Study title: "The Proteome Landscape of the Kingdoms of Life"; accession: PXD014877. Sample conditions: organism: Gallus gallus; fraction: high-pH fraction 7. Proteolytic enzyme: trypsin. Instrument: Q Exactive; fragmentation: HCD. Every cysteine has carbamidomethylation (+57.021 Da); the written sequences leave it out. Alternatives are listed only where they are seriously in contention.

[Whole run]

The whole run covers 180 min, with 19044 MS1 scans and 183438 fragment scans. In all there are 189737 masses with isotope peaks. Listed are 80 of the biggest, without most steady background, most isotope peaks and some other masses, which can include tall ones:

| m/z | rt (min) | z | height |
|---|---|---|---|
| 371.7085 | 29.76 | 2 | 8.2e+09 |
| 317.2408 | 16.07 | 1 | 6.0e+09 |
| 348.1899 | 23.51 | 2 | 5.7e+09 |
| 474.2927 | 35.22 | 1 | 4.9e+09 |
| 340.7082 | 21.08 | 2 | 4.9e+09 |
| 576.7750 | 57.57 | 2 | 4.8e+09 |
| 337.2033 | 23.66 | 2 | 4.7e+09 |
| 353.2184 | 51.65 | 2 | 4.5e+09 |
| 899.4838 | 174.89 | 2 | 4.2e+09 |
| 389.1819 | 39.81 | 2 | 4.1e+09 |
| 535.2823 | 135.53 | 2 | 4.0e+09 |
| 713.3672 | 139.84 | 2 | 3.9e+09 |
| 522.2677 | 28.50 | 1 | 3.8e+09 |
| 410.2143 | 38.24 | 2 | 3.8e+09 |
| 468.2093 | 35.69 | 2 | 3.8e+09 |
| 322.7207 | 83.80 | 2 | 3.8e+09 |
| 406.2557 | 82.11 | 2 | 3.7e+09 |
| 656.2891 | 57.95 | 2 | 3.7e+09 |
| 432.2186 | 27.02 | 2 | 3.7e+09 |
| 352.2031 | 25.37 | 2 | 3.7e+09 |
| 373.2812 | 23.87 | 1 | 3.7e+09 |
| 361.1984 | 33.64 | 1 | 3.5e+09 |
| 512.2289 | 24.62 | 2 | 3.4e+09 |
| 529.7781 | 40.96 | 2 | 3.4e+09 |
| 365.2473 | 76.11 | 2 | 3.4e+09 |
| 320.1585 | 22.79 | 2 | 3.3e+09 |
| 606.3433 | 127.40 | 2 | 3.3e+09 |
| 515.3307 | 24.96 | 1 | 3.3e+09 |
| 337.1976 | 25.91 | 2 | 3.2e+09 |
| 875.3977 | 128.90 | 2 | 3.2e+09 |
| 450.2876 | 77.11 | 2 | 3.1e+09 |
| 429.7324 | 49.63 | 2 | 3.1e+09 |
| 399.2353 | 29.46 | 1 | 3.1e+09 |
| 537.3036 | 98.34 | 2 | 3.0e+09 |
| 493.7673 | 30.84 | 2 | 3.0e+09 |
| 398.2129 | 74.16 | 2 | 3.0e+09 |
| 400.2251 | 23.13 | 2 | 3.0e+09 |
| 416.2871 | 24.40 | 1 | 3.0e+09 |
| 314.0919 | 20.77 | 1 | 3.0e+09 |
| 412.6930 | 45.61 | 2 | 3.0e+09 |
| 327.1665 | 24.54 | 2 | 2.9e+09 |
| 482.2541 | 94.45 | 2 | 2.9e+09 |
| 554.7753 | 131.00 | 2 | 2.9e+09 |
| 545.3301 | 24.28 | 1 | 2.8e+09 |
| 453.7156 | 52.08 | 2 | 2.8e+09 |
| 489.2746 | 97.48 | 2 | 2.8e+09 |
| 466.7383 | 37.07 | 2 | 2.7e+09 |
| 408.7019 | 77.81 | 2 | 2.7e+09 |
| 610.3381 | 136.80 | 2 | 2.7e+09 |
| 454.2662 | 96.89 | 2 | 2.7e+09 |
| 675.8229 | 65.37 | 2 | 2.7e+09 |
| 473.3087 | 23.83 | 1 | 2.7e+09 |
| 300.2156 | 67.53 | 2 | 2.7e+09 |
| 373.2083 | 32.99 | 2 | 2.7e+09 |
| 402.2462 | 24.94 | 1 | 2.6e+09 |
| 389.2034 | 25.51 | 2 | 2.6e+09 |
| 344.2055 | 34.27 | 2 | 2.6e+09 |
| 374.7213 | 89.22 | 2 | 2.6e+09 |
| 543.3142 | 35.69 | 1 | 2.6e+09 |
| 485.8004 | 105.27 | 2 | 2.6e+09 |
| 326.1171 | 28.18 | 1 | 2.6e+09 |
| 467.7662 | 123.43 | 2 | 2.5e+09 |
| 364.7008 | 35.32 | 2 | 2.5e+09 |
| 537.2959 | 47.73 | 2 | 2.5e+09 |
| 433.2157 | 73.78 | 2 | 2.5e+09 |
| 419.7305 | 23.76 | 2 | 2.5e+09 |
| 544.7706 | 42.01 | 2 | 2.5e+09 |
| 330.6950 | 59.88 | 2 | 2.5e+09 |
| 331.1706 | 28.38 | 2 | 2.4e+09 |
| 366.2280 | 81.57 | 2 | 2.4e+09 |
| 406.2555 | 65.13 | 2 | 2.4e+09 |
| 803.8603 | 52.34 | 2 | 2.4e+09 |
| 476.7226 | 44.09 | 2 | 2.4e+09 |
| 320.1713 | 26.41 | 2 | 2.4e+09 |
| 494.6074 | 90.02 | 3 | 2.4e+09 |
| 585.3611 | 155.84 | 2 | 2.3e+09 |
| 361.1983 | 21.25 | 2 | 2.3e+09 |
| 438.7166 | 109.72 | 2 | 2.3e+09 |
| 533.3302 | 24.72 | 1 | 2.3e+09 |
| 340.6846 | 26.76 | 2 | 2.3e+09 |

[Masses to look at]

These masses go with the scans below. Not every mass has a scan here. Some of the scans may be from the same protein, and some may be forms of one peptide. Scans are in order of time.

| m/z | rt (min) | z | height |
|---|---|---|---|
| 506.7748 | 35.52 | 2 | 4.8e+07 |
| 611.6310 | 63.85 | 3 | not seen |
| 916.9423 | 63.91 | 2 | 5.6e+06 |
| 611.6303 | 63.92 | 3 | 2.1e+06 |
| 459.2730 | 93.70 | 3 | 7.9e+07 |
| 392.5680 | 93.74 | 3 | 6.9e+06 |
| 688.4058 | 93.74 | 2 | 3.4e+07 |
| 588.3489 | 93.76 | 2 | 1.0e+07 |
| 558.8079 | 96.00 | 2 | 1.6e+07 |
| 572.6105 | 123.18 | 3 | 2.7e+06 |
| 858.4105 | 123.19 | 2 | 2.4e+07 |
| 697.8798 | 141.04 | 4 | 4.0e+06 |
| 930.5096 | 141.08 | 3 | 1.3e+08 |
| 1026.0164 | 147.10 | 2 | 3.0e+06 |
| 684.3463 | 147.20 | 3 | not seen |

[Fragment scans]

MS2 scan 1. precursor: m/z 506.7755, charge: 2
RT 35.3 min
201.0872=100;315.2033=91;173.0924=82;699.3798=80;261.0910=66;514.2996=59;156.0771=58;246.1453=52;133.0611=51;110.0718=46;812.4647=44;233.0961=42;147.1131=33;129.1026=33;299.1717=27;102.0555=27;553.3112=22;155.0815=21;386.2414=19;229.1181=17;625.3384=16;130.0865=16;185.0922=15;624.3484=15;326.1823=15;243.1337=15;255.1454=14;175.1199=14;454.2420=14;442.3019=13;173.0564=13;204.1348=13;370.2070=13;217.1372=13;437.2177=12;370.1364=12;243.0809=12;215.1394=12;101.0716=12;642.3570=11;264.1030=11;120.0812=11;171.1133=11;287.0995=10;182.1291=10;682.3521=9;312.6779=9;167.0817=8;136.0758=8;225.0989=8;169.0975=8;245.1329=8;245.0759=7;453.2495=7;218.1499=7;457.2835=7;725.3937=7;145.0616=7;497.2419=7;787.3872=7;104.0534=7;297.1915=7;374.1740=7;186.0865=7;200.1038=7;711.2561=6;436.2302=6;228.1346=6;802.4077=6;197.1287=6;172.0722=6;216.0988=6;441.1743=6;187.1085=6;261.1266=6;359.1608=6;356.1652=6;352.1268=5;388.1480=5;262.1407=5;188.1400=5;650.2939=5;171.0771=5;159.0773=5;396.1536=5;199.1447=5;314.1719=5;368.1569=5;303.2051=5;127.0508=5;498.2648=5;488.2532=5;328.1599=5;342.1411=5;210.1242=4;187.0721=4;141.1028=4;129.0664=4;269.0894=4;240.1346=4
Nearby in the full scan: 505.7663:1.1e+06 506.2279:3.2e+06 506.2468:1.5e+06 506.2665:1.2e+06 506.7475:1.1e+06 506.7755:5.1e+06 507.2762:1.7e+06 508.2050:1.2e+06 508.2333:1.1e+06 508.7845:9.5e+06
Plausible peptides: {"AELGQGAAPAK": 0.99}
From: Translation initiation factor eIF2B subunit delta (EIF2B4, A0A8V0Y8H7)
Fragment assignments:
* 147.1131 = y1
* 218.1499 = y2
* 315.2033 = y3
* 386.2414 = y4
* 514.2996 = y6
* 642.3570 = y7
* 699.3798 = y8
* 812.4647 = y9
* 201.0872 = b2
* 314.1719 = b3
* 129.1026 = y1-H2O
* 130.0865 = y1-NH3
* 297.1915 = y3-H2O
* 682.3521 = y8-NH3
* 173.0924 = a2
* 498.2648 = precursor-NH3++
* 200.1038 = internal-GAA
* 240.1346 = internal-AAP
* 299.1717 = internal-LGQ
* 328.1599 = internal-QGAA
* 101.0716 = immonium Q
* 102.0555 = immonium E

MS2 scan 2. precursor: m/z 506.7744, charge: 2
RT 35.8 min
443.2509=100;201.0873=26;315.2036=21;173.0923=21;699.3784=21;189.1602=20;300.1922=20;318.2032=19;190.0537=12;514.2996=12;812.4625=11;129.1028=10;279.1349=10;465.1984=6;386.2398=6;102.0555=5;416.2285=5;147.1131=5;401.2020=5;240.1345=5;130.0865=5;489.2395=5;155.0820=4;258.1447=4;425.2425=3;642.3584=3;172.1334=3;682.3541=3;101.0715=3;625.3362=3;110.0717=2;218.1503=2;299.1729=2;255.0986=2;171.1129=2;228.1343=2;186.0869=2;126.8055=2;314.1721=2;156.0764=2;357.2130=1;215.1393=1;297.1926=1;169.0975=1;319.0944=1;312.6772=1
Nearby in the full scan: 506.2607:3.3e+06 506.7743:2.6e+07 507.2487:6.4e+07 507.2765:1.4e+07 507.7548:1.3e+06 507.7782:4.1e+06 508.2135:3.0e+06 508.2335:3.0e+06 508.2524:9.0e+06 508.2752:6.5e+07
Same precursor as scan 1. Recurring here: scan 1's y1, y2, y3, y4, y6, y7, y8 and y9.
Plausible peptides: {"AELGQGAAPAK": 0.99}
From: Translation initiation factor eIF2B subunit delta (EIF2B4, A0A8V0Y8H7)
Fragment assignments:
* 147.1131 = y1
* 218.1503 = y2
* 315.2036 = y3
* 386.2398 = y4
* 514.2996 = y6
* 642.3584 = y7
* 699.3784 = y8
* 812.4625 = y9
* 201.0873 = b2
* 314.1721 = b3
* 129.1028 = y1-H2O
* 130.0865 = y1-NH3
* 297.1926 = y3-H2O
* 625.3362 = y7-NH3
* 682.3541 = y8-NH3
* 173.0923 = a2
* 240.1345 = internal-AAP
* 299.1729 = internal-LGQ
* 101.0715 = immonium Q
* 102.0555 = immonium E

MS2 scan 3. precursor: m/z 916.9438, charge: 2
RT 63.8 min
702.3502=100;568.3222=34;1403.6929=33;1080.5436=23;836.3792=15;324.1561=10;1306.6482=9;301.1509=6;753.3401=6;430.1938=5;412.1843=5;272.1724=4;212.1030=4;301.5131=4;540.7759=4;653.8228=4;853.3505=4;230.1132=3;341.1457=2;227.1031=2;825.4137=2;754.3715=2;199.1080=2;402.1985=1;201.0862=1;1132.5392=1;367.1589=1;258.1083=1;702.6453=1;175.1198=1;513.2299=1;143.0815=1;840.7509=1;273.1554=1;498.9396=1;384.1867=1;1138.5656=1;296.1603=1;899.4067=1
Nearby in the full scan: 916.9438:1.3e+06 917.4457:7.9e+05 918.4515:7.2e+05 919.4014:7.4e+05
Plausible peptides: {"GTAAEPPEPGTAADPAQPR": 0.99}
From: Translation initiation factor eIF2B subunit delta (EIF2B4, A0A8V0Y8H7)
Fragment assignments:
* 175.1198 = y1
* 272.1724 = y2
* 568.3222 = y5
* 1080.5436 = y11
* 540.7759 = y11++
* 1306.6482 = y13
* 653.8228 = y13++
* 1403.6929 = y14
* 702.3502 = y14++
* 230.1132 = b3
* 301.1509 = b4
* 430.1938 = b5
* 753.3401 = b8
* 212.1030 = b3-H2O
* 412.1843 = b5-H2O
* 273.1554 = a4
* 402.1985 = a5
* 143.0815 = internal-AA
* 199.1080 = internal-EP-CO
* 201.0862 = internal-AE
* 227.1031 = internal-EP
* 258.1083 = internal-AAD
* 324.1561 = internal-EPP
* 513.2299 = internal-PGTAAD

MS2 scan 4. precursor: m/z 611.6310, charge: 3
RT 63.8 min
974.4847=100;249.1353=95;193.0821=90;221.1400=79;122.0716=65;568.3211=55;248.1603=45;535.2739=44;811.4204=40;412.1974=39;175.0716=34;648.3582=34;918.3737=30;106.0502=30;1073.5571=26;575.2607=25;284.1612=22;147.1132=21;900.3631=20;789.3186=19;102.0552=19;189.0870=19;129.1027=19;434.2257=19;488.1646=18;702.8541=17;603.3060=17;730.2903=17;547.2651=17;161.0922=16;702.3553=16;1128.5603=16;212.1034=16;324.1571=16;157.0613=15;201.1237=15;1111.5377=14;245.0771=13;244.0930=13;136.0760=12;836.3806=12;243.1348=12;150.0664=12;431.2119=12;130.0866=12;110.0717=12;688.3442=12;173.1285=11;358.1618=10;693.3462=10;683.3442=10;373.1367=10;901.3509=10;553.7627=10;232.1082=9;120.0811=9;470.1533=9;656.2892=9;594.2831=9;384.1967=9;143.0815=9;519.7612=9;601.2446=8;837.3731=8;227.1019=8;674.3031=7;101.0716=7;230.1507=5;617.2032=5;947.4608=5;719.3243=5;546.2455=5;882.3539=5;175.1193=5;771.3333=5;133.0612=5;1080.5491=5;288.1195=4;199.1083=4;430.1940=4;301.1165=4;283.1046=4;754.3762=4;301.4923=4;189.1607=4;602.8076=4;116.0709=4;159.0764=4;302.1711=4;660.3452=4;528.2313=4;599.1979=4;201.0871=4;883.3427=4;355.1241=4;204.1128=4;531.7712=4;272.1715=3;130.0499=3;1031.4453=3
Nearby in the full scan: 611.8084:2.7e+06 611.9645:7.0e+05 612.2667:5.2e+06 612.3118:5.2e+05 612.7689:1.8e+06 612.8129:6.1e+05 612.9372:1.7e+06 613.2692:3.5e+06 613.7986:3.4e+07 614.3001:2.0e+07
Same neutral mass as scan 3, in a different charge state and at about the same time. Shared peaks include that scan's b5, y1, y2, y5, y11 and y14++.
Plausible peptides: {"GTAAEPPEPGTAADPAQPR": 0.90}
From: Translation initiation factor eIF2B subunit delta (EIF2B4, A0A8V0Y8H7)
Fragment assignments:
* 175.1193 = y1
* 272.1715 = y2
* 568.3211 = y5
* 683.3442 = y6
* 754.3762 = y7
* 1080.5491 = y11
* 702.3553 = y14++
* 159.0764 = b2
* 430.1940 = b5
* 531.7712 = y11-H2O++
* 693.3462 = y14-H2O++
* 212.1034 = b3-H2O
* 101.0716 = immonium Q
* 102.0552 = immonium E
* 702.8541 = y14++ isotope

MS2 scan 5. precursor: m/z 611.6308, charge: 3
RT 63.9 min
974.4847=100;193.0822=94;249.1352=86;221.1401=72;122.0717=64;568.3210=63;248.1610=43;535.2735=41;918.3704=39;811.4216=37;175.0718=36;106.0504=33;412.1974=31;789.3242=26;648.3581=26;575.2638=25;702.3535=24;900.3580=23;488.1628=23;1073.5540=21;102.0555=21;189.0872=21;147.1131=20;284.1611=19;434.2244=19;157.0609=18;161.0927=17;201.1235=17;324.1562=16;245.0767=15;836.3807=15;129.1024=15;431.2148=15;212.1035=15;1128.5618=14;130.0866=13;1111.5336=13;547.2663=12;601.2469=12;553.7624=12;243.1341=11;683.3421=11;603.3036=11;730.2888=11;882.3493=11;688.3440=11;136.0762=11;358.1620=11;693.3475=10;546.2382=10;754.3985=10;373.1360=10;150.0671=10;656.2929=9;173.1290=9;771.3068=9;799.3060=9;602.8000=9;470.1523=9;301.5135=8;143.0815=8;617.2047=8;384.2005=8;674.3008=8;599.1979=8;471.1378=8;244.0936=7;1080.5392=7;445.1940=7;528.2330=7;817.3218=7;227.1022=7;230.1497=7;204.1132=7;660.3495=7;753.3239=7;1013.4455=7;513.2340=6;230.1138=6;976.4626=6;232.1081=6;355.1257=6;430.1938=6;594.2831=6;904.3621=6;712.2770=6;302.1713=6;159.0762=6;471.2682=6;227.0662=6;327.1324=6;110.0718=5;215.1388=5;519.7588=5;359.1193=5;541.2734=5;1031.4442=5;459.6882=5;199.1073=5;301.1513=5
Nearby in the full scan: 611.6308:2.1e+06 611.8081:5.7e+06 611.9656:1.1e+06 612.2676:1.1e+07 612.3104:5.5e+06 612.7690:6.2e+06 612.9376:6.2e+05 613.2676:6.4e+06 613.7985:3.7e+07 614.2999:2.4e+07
Same precursor as scan 4 and at about the same time. Recurring here: that scan's b2, b5, y5, y6, y11 and y14++.
Plausible peptides: {"GTAAEPPEPGTAADPAQPR": 0.90}
From: Translation initiation factor eIF2B subunit delta (EIF2B4, A0A8V0Y8H7)
Fragment assignments:
* 471.2682 = y4
* 568.3210 = y5
* 683.3421 = y6
* 1080.5392 = y11
* 702.3535 = y14++
* 159.0762 = b2
* 230.1138 = b3
* 301.1513 = b4
* 430.1938 = b5
* 693.3475 = y14-H2O++
* 212.1035 = b3-H2O
* 102.0555 = immonium E

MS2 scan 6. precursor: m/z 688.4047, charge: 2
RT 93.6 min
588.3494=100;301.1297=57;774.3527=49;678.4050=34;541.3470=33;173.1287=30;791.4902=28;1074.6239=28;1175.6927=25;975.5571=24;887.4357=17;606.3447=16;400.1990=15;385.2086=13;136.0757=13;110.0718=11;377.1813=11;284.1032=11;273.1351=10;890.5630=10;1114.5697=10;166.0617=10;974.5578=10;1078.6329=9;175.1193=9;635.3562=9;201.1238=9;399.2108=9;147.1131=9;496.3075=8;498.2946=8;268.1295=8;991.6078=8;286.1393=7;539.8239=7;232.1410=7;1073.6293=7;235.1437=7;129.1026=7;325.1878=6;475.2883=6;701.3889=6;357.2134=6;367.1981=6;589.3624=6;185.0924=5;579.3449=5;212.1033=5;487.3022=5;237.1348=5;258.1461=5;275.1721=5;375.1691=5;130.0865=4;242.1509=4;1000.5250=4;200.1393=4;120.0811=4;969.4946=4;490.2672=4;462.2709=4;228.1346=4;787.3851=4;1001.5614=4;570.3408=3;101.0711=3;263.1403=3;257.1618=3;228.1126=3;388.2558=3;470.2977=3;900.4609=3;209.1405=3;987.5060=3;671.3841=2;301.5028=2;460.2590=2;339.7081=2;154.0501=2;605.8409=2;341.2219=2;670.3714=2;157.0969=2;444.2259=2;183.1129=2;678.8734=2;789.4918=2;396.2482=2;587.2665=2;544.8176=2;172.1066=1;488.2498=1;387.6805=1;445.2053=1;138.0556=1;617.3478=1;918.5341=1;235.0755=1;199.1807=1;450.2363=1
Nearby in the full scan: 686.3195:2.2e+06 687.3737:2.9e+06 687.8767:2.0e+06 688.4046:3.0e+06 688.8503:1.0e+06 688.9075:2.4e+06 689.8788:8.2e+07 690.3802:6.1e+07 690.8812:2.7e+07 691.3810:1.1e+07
Plausible peptides: {"SIPSTVIHPAVVR": 0.99}
From: Translation initiation factor eIF2B subunit delta (EIF2B4, A0A8V0Y8H7)
Fragment assignments:
* 175.1193 = y1
* 541.3470 = y5
* 678.4050 = y6
* 339.7081 = y6++
* 791.4902 = y7
* 396.2482 = y7++
* 890.5630 = y8
* 991.6078 = y9
* 496.3075 = y9++
* 1078.6329 = y10
* 539.8239 = y10++
* 1175.6927 = y11
* 588.3494 = y11++
* 201.1238 = b2
* 385.2086 = b4
* 257.1618 = y2-NH3
* 487.3022 = y9-H2O++
* 579.3449 = y11-H2O++
* 183.1129 = b2-H2O
* 367.1981 = b4-H2O
* 173.1287 = a2
* 357.2134 = a4
* 157.0969 = internal-PS-CO
* 185.0924 = internal-PS
* 268.1295 = internal-PST-H2O
* 286.1393 = internal-PST
* 498.2946 = internal-PSTVI
* 635.3562 = internal-PSTVIH
* 110.0718 = immonium H

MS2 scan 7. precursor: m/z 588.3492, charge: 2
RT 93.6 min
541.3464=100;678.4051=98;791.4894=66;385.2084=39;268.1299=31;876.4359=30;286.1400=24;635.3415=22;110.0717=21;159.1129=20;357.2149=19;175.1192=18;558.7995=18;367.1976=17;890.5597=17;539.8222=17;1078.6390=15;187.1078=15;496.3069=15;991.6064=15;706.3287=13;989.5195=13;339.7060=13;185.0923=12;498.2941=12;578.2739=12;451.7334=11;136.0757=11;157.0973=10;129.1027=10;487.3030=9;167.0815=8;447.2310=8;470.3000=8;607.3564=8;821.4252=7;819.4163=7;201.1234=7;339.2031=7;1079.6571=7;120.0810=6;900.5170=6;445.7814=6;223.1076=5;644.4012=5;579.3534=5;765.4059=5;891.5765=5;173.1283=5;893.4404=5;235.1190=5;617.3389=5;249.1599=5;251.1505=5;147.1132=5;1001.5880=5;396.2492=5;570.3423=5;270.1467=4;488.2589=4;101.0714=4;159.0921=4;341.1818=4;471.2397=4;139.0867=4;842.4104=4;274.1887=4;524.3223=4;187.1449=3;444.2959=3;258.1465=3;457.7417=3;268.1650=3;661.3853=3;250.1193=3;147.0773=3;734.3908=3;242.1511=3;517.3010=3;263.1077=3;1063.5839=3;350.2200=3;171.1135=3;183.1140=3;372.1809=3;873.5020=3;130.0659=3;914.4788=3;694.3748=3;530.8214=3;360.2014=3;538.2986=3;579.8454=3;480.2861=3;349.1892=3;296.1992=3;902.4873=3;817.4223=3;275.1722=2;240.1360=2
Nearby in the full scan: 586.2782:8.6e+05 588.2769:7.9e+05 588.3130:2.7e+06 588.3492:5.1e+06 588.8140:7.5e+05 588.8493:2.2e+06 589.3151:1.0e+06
Compared with scan 6, this peptide measures about 200.11 Da lighter. The two peak together, so the shorter may have broken off the longer in the ion source. Recurring here: that scan's y6++, y7, y7++, y8, y9, y9++, y10 and y10++. Shifted by that mass: that scan's b4 to 185.0923 (b2 here).
Plausible peptides: {"PSTVIHPAVVR": 0.99}
From: Translation initiation factor eIF2B subunit delta (EIF2B4, A0A8V0Y8H7)
Fragment assignments:
* 175.1192 = y1
* 274.1887 = y2
* 444.2959 = y4
* 541.3464 = y5
* 678.4051 = y6
* 339.7060 = y6++
* 791.4894 = y7
* 396.2492 = y7++
* 890.5597 = y8
* 445.7814 = y8++
* 991.6064 = y9
* 496.3069 = y9++
* 1078.6390 = y10
* 539.8222 = y10++
* 185.0923 = b2
* 286.1400 = b3
* 385.2084 = b4
* 498.2941 = b5
* 1001.5880 = b10
* 524.3223 = y5-NH3
* 661.3853 = y6-NH3
* 487.3030 = y9-H2O++
* 530.8214 = y10-H2O++
* 167.0815 = b2-H2O
* 268.1299 = b3-H2O
* 367.1976 = b4-H2O
* 480.2861 = b5-H2O
* 617.3389 = b6-H2O
* 157.0973 = a2
* 258.1465 = a3
* 357.2149 = a4
* 470.3000 = a5
* 171.1135 = internal-AV
* 173.1283 = internal-TV-CO
* 183.1140 = internal-TV-H2O
* 201.1234 = internal-TV
* 235.1190 = internal-HP
* 251.1505 = internal-IH
* 268.1650 = internal-PAV
* 350.2200 = internal-VIH
* 110.0717 = immonium H

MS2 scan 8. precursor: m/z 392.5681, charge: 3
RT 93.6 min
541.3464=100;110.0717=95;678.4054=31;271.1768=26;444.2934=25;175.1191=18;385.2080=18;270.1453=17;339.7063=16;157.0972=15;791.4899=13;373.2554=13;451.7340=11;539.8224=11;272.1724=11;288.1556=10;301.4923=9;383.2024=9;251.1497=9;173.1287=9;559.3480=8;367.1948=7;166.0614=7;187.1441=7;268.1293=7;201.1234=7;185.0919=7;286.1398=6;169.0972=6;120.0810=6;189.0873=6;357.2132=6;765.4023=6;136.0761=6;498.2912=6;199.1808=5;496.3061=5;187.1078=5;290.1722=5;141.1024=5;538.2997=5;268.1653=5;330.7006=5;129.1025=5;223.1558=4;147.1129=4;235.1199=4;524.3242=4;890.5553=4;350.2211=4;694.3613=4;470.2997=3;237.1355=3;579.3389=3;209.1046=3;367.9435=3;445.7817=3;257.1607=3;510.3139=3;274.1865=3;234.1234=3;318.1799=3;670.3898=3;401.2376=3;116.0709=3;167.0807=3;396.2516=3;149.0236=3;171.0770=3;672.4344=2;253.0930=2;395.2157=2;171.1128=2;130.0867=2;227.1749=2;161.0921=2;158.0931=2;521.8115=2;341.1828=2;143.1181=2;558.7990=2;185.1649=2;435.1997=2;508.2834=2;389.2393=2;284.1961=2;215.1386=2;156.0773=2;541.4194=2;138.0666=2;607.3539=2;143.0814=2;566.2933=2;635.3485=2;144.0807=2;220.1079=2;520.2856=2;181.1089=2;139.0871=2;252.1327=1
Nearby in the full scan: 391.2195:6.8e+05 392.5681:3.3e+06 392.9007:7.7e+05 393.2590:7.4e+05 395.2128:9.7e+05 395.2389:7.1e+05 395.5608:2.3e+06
The same neutral mass as scan 7, in a different charge state and at about the same time. Recurring here: scan 7's y6, y6++, y7, y7++, y8, y8++, y9++ and y10++.
Plausible peptides: {"PSTVIHPAVVR": 0.99}
From: Translation initiation factor eIF2B subunit delta (EIF2B4, A0A8V0Y8H7)
Fragment assignments:
* 175.1191 = y1
* 274.1865 = y2
* 373.2554 = y3
* 444.2934 = y4
* 541.3464 = y5
* 271.1768 = y5++
* 678.4054 = y6
* 339.7063 = y6++
* 791.4899 = y7
* 396.2516 = y7++
* 890.5553 = y8
* 445.7817 = y8++
* 496.3061 = y9++
* 539.8224 = y10++
* 185.0919 = b2
* 286.1398 = b3
* 385.2080 = b4
* 498.2912 = b5
* 635.3485 = b6
* 318.1799 = b6++
* 158.0931 = y1-NH3
* 257.1607 = y2-NH3
* 524.3242 = y5-NH3
* 167.0807 = b2-H2O
* 268.1293 = b3-H2O
* 367.1948 = b4-H2O
* 157.0972 = a2
* 357.2132 = a4
* 470.2997 = a5
* 607.3539 = a6
* 141.1024 = internal-PA-CO
* 143.1181 = internal-AV-CO
* 161.0921 = internal-ST-CO
* 169.0972 = internal-PA
* 171.0770 = internal-ST-H2O
* 171.1128 = internal-AV
* 173.1287 = internal-TV-CO
* 189.0873 = internal-ST
* 201.1234 = internal-TV
* 223.1558 = internal-IH-CO
* 235.1199 = internal-HP
* 251.1497 = internal-IH
* 268.1653 = internal-PAV
* 270.1453 = internal-STV-H2O
* 288.1556 = internal-STV
* 350.2211 = internal-VIH
* 401.2376 = internal-STVI
* 110.0717 = immonium H

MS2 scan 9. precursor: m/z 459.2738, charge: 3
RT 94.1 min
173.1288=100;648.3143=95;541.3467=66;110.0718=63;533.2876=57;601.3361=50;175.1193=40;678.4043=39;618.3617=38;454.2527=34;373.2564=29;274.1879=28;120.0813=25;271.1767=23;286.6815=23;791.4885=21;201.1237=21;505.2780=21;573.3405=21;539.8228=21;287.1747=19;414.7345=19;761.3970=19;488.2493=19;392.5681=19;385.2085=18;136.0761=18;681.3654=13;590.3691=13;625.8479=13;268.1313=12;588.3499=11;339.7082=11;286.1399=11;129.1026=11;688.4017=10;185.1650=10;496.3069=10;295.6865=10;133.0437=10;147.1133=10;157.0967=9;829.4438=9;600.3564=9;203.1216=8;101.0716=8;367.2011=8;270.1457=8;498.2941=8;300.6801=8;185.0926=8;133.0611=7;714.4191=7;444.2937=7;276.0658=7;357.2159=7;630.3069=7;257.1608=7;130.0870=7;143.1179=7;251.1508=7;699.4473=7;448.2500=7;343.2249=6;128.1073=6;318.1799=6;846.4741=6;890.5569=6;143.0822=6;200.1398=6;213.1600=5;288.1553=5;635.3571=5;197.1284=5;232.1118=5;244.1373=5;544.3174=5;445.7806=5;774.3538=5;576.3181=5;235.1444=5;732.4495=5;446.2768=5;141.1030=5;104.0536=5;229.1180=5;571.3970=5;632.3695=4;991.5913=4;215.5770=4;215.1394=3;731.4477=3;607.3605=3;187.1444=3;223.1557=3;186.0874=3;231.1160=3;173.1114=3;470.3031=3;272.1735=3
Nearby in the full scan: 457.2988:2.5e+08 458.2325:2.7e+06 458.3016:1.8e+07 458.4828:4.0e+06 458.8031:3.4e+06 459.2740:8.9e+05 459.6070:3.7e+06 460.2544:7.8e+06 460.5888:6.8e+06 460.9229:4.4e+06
The same neutral mass as scan 6, in a different charge state and at about the same time. The peaks in common include that scan's y5, y6, y6++, y7, y8, y9++, y10++ and y11++.
Plausible peptides: {"SIPSTVIHPAVVR": 0.99}
From: Translation initiation factor eIF2B subunit delta (EIF2B4, A0A8V0Y8H7)
Fragment assignments:
* 175.1193 = y1
* 274.1879 = y2
* 373.2564 = y3
* 444.2937 = y4
* 541.3467 = y5
* 271.1767 = y5++
* 678.4043 = y6
* 339.7082 = y6++
* 791.4885 = y7
* 890.5569 = y8
* 445.7806 = y8++
* 496.3069 = y9++
* 539.8228 = y10++
* 588.3499 = y11++
* 392.5681 = y11+++
* 201.1237 = b2
* 385.2085 = b4
* 257.1608 = y2-NH3
* 367.2011 = b4-H2O
* 173.1288 = a2
* 357.2159 = a4
* 268.1313 = internal-PST-H2O
* 270.1457 = internal-STV-H2O
* 286.1399 = internal-PST
* 288.1553 = internal-STV
* 498.2941 = internal-PSTVI
* 110.0718 = immonium H

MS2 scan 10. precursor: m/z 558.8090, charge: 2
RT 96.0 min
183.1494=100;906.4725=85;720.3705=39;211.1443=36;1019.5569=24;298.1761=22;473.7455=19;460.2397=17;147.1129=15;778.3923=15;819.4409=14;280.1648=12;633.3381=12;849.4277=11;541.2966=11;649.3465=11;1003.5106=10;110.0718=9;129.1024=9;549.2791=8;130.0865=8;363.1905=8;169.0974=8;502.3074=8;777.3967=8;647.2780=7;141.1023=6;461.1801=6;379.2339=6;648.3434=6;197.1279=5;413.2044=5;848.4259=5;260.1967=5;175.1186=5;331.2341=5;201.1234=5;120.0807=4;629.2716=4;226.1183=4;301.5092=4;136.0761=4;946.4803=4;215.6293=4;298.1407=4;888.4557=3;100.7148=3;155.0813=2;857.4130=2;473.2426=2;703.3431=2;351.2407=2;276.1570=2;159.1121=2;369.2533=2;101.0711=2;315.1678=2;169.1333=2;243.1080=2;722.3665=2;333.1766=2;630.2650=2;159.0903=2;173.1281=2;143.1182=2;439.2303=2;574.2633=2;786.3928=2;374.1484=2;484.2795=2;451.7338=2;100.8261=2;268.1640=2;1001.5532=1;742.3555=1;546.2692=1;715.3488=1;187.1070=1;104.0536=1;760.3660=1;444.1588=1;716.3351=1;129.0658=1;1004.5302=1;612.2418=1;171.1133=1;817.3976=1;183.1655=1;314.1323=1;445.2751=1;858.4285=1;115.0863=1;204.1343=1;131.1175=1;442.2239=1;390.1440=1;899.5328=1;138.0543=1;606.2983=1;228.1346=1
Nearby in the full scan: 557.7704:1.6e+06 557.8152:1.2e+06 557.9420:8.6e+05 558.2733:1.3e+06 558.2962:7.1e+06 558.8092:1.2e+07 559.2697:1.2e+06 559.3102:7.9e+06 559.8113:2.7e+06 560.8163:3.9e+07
Plausible peptides: {"PLSVSMGNAIK": 0.99}
From: Translation initiation factor eIF2B subunit delta (EIF2B4, A0A8V0Y8H7)
Fragment assignments:
* 147.1129 = y1
* 260.1967 = y2
* 331.2341 = y3
* 445.2751 = y4
* 633.3381 = y6
* 720.3705 = y7
* 819.4409 = y8
* 906.4725 = y9
* 1019.5569 = y10
* 211.1443 = b2
* 298.1761 = b3
* 484.2795 = b5
* 857.4130 = b9
* 129.1024 = y1-H2O
* 130.0865 = y1-NH3
* 703.3431 = y7-NH3
* 888.4557 = y9-H2O
* 1001.5532 = y10-H2O
* 280.1648 = b3-H2O
* 379.2339 = b4-H2O
* 183.1494 = a2
* 159.1121 = internal-SV-CO
* 169.0974 = internal-SV-H2O
* 173.1281 = internal-LS-CO
* 187.1070 = internal-SV
* 201.1234 = internal-LS
* 243.1080 = internal-GNA
* 374.1484 = internal-MGNA
* 390.1440 = internal-SMGN
* 104.0536 = immonium M

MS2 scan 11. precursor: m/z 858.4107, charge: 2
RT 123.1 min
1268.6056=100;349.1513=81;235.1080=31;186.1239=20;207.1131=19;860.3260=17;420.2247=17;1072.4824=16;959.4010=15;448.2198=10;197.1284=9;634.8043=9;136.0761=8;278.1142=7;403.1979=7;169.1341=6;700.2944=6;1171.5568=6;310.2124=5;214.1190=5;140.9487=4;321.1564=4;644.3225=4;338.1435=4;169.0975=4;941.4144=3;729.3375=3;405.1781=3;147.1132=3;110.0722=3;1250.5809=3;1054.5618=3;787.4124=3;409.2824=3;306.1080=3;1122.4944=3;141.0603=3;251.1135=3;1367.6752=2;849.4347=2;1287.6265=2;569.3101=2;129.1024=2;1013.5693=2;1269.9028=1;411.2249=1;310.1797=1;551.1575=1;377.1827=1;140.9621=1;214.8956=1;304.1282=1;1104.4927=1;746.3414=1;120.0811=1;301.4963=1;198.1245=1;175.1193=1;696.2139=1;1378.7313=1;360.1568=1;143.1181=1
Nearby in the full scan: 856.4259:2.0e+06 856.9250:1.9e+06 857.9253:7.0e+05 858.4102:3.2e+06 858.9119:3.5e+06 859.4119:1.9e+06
Plausible peptides: {"AYNVPVLVCCETYK": 0.99}
From: Translation initiation factor eIF2B subunit delta (EIF2B4, A0A8V0Y8H7)
Fragment assignments:
* 147.1132 = y1
* 310.1797 = y2
* 411.2249 = y3
* 700.2944 = y5
* 860.3260 = y6
* 959.4010 = y7
* 1072.4824 = y8
* 1171.5568 = y9
* 1268.6056 = y10
* 634.8043 = y10++
* 1367.6752 = y11
* 235.1080 = b2
* 349.1513 = b3
* 448.2198 = b4
* 129.1024 = y1-H2O
* 207.1131 = a2
* 321.1564 = a3
* 420.2247 = a4
* 169.1341 = internal-VP-CO
* 186.1239 = internal-NV-CO
* 197.1284 = internal-VP
* 214.1190 = internal-NV
* 278.1142 = internal-YN
* 310.2124 = internal-PVL
* 377.1827 = internal-YNV
* 409.2824 = internal-VPVL
* 551.1575 = internal-CCET
* 569.3101 = internal-PVLVC
* 136.0761 = immonium Y

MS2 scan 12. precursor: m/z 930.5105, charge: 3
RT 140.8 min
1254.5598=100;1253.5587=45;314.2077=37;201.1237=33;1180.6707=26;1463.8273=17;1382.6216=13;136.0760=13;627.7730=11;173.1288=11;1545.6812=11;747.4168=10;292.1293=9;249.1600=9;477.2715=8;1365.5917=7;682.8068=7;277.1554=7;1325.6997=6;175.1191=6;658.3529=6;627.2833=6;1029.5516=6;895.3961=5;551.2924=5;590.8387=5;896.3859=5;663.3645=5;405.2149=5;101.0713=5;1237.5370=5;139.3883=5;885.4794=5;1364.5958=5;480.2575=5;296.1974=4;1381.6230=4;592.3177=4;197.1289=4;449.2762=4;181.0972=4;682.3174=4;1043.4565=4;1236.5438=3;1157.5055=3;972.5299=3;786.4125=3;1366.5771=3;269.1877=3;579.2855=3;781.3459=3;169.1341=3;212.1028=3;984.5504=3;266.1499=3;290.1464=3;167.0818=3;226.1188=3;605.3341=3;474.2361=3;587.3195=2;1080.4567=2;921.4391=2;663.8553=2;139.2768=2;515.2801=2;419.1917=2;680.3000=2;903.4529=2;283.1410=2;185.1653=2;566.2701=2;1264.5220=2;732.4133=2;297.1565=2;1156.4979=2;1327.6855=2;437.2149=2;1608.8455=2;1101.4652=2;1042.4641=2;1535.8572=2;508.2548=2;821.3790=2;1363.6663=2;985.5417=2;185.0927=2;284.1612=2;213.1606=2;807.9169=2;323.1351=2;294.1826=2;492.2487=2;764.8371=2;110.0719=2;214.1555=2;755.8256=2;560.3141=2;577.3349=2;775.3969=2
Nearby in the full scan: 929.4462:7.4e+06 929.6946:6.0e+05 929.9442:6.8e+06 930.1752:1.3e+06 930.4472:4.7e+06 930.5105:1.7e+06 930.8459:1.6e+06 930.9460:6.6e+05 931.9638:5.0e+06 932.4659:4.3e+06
Plausible peptides: {"GVSHVAPVPGAGPGAAPSVPVVVQGPELSR at M+1": 0.90}
From: Translation initiation factor eIF2B subunit delta (EIF2B4, A0A8V0Y8H7)
Fragment assignments:
* 175.1191 = y1
* 658.3529 = y6
* 786.4125 = y7
* 885.4794 = y8
* 984.5504 = y9
* 1180.6707 = y11
* 590.8387 = y11++
* 1463.8273 = y14
* 732.4133 = y14++
* 480.2575 = b5
* 551.2924 = b6
* 747.4168 = b8
* 972.5299 = b11
* 1029.5516 = b12
* 515.2801 = b12++
* 592.3177 = b14++
* 1325.6997 = b16
* 1608.8455 = b19
* 226.1188 = b3-H2O
* 212.1028 = internal-GPG
* 266.1499 = internal-PSV-H2O
* 283.1410 = internal-QGP
* 284.1612 = internal-PSV
* 294.1826 = internal-PVP
* 296.1974 = internal-VPV
* 297.1565 = internal-PGAA
* 437.2149 = internal-PGAGPG
* 101.0713 = immonium Q
* 110.0719 = immonium H

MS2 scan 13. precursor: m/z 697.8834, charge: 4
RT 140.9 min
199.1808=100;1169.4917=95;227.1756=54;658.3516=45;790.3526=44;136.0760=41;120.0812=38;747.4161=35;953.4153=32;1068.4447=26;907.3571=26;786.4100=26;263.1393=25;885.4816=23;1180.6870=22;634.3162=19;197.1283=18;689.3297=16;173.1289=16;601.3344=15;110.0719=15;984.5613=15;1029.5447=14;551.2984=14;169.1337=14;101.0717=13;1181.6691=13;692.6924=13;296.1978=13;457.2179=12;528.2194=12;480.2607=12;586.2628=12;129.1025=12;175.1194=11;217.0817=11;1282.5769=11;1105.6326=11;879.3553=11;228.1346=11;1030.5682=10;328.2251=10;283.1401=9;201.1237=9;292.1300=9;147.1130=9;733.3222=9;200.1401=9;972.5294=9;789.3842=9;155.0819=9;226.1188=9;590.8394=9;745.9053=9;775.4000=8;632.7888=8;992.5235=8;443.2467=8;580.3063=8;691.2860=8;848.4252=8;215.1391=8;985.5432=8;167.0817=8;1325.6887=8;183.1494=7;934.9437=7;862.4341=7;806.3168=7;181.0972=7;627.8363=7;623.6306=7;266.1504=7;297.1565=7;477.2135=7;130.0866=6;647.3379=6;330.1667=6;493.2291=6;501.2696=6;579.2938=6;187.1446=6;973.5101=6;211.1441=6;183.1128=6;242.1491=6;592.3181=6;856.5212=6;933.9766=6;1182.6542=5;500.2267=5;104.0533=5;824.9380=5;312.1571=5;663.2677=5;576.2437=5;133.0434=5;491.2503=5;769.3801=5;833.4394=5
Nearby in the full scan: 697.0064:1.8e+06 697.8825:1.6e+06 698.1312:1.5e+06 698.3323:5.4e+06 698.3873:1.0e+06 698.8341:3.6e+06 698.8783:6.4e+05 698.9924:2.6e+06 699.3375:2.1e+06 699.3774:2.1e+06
Plausible peptides: {"GVSHVAPVPGAGPGAAPSVPVVVQGPELSR": 0.99}
From: Translation initiation factor eIF2B subunit delta (EIF2B4, A0A8V0Y8H7)
Fragment assignments:
* 175.1194 = y1
* 601.3344 = y5
* 658.3516 = y6
* 786.4100 = y7
* 885.4816 = y8
* 443.2467 = y8++
* 984.5613 = y9
* 1180.6870 = y11
* 590.8394 = y11++
* 480.2607 = b5
* 551.2984 = b6
* 747.4161 = b8
* 972.5294 = b11
* 1029.5447 = b12
* 592.3181 = b14++
* 627.8363 = b15++
* 1325.6887 = b16
* 769.3801 = y7-NH3
* 226.1188 = b3-H2O
* 129.1025 = a2
* 283.1401 = internal-QGP
* 296.1978 = internal-VPV
* 297.1565 = internal-PGAA
* 312.1571 = internal-ELS-H2O
* 330.1667 = internal-ELS
* 101.0717 = immonium Q
* 110.0719 = immonium H

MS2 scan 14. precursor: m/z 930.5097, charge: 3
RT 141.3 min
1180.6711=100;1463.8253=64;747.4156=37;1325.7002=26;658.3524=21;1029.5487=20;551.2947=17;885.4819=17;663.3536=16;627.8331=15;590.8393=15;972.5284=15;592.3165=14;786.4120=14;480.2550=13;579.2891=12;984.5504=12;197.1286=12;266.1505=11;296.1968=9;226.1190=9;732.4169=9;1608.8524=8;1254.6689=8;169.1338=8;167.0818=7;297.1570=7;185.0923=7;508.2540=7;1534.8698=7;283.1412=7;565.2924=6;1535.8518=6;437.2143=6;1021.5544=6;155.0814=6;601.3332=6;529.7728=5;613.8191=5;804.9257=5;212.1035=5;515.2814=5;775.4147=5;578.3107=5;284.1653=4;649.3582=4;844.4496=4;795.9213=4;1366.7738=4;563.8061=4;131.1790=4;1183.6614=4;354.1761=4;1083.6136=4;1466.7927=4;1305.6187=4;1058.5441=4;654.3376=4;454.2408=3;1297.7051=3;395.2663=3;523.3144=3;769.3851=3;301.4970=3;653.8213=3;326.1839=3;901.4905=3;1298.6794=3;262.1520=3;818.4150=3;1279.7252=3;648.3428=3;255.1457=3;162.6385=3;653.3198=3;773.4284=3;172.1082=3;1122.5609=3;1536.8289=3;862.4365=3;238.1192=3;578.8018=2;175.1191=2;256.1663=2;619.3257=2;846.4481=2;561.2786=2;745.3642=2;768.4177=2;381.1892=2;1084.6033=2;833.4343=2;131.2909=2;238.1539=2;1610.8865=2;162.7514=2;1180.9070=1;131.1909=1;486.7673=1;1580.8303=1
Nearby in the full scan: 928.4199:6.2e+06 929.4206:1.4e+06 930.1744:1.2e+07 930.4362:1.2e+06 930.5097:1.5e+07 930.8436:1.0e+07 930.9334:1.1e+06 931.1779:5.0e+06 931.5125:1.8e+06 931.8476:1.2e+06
Plausible peptides: {"GVSHVAPVPGAGPGAAPSVPVVVQGPELSR at M+1": 0.99}
From: Translation initiation factor eIF2B subunit delta (EIF2B4, A0A8V0Y8H7)
Fragment assignments:
* 175.1191 = y1
* 262.1520 = y2
* 601.3332 = y5
* 658.3524 = y6
* 786.4120 = y7
* 885.4819 = y8
* 984.5504 = y9
* 1083.6136 = y10
* 1180.6711 = y11
* 590.8393 = y11++
* 1366.7738 = y13
* 1463.8253 = y14
* 732.4169 = y14++
* 1534.8698 = y15
* 1021.5544 = y22++
* 381.1892 = b4
* 480.2550 = b5
* 551.2947 = b6
* 648.3428 = b7
* 747.4156 = b8
* 901.4905 = b10
* 972.5284 = b11
* 486.7673 = b11++
* 1029.5487 = b12
* 515.2814 = b12++
* 563.8061 = b13++
* 592.3165 = b14++
* 1254.6689 = b15
* 627.8331 = b15++
* 1325.7002 = b16
* 663.3536 = b16++
* 1608.8524 = b19
* 804.9257 = b19++
* 769.3851 = y7-NH3
* 226.1190 = b3-H2O
* 795.9213 = b19-H2O++
* 844.4496 = b20-H2O++
* 1297.7051 = a16
* 155.0814 = internal-PG
* 167.0818 = internal-PS-H2O
* 169.1338 = internal-PV-CO
* 185.0923 = internal-PS
* 197.1286 = internal-PV
* 212.1035 = internal-GPG
* 283.1412 = internal-QGP
* 296.1968 = internal-VPV
* 297.1570 = internal-PGAA
* 395.2663 = internal-VPVV
* 437.2143 = internal-PGAGPG

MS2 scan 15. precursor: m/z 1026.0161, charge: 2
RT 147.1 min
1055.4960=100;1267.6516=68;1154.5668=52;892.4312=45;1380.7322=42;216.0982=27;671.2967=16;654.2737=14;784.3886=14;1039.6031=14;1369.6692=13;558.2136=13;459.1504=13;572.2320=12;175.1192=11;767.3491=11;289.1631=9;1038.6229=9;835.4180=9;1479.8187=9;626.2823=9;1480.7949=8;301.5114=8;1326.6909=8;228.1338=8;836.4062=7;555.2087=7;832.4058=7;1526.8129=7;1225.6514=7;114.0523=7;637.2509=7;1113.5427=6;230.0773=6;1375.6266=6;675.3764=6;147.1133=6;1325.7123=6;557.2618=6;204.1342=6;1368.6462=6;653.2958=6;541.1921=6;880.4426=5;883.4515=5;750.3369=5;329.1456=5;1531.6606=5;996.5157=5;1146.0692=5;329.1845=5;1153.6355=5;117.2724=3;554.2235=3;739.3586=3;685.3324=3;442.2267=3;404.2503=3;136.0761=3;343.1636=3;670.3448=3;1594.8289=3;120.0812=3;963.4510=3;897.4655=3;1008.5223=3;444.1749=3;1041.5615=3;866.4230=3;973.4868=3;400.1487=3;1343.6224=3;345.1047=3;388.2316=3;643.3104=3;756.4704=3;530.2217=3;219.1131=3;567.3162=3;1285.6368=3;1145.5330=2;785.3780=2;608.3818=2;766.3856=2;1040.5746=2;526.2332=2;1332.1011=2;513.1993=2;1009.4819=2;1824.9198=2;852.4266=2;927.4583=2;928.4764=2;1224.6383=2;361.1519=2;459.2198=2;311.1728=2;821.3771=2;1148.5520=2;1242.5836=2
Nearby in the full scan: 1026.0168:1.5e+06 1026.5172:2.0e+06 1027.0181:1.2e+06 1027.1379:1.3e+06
Plausible peptides: {"INDNDVILVYGCSSLVNR": 0.99}
From: Translation initiation factor eIF2B subunit delta (EIF2B4, A0A8V0Y8H7)
Fragment assignments:
* 175.1192 = y1
* 289.1631 = y2
* 388.2316 = y3
* 675.3764 = y6
* 835.4180 = y7
* 892.4312 = y8
* 1055.4960 = y9
* 1154.5668 = y10
* 1267.6516 = y11
* 1380.7322 = y12
* 1479.8187 = y13
* 1594.8289 = y14
* 228.1338 = b2
* 343.1636 = b3
* 572.2320 = b5
* 671.2967 = b6
* 784.3886 = b7
* 897.4655 = b8
* 554.2235 = b5-H2O
* 555.2087 = b5-NH3
* 653.2958 = b6-H2O
* 654.2737 = b6-NH3
* 766.3856 = b7-H2O
* 767.3491 = b7-NH3
* 880.4426 = b8-NH3
* 643.3104 = a6
* 230.0773 = internal-ND
* 329.1456 = internal-NDV
* 345.1047 = internal-DND
* 444.1749 = internal-DNDV
* 459.1504 = internal-NDND
* 136.0761 = immonium Y

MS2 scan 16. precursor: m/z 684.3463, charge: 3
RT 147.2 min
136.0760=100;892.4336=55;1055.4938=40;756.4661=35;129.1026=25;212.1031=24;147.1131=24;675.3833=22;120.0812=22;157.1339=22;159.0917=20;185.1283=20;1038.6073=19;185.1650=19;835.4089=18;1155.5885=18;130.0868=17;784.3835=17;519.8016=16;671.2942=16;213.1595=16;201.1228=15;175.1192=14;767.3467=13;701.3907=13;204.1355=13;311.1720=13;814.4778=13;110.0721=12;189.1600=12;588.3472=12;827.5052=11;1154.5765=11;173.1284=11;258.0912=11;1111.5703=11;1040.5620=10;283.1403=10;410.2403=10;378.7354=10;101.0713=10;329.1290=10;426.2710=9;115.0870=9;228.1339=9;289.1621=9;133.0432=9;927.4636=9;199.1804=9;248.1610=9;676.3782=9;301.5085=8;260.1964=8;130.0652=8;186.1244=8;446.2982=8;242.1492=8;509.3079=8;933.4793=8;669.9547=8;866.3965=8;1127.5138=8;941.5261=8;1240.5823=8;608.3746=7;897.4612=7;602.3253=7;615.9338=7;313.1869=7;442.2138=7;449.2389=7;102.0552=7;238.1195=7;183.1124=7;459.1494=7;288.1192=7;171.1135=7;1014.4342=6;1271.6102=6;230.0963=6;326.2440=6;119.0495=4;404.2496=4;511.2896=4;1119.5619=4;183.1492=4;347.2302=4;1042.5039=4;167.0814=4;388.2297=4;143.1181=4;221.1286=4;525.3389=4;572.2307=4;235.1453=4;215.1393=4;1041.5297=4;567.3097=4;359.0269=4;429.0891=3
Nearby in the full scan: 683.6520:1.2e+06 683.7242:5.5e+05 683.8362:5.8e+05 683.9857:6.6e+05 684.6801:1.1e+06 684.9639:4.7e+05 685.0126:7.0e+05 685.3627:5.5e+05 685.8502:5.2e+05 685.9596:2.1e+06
Same neutral mass as scan 15, in a different charge state and at about the same time. Shared peaks include scan 15's b8, y1, y2, y3, y6, y7, y8 and y9.
Plausible peptides: {"INDNDVILVYGCSSLVNR": 0.99}
From: Translation initiation factor eIF2B subunit delta (EIF2B4, A0A8V0Y8H7)
Fragment assignments:
* 175.1192 = y1
* 289.1621 = y2
* 388.2297 = y3
* 588.3472 = y5
* 675.3833 = y6
* 835.4089 = y7
* 892.4336 = y8
* 1055.4938 = y9
* 228.1339 = b2
* 572.2307 = b5
* 671.2942 = b6
* 784.3835 = b7
* 897.4612 = b8
* 326.2440 = internal-VIL
* 459.1494 = internal-NDND
* 133.0432 = immonium C(cam)
* 136.0760 = immonium Y

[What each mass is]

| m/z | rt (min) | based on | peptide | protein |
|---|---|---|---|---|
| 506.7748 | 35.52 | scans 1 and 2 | AELGQGAAPAK | EIF2B4 |
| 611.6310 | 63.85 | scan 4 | GTAAEPPEPGTAADPAQPR | EIF2B4 |
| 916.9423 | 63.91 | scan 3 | GTAAEPPEPGTAADPAQPR | EIF2B4 |
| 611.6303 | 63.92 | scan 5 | GTAAEPPEPGTAADPAQPR | EIF2B4 |
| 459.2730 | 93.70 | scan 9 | SIPSTVIHPAVVR | EIF2B4 |
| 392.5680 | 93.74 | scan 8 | PSTVIHPAVVR | EIF2B4 |
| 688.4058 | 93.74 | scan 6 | SIPSTVIHPAVVR | EIF2B4 |
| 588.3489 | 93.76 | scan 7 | PSTVIHPAVVR | EIF2B4 |
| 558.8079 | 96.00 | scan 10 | PLSVSMGNAIK | EIF2B4 |
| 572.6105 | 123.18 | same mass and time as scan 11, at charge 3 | AYNVPVLVCCETYK | EIF2B4 |
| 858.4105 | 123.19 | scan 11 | AYNVPVLVCCETYK | EIF2B4 |
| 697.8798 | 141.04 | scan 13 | GVSHVAPVPGAGPGAAPSVPVVVQGPELSR | EIF2B4 |
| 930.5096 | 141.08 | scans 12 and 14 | GVSHVAPVPGAGPGAAPSVPVVVQGPELSR at M+1 | EIF2B4 |
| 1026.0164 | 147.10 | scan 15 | INDNDVILVYGCSSLVNR | EIF2B4 |
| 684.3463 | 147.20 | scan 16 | INDNDVILVYGCSSLVNR | EIF2B4 |

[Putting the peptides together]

- Scans 1, 2, 3, 4, 5, 6, 7, 8, 9, 10, 11, 12, 13, 14, 15 and 16: 8 peptides of Translation initiation factor eIF2B subunit delta (EIF2B4, A0A8V0Y8H7). These scans cover residues 24-53, 75-93, 143-153, 222-234, 293-303, 352-369 and 455-468 of its 550 residues.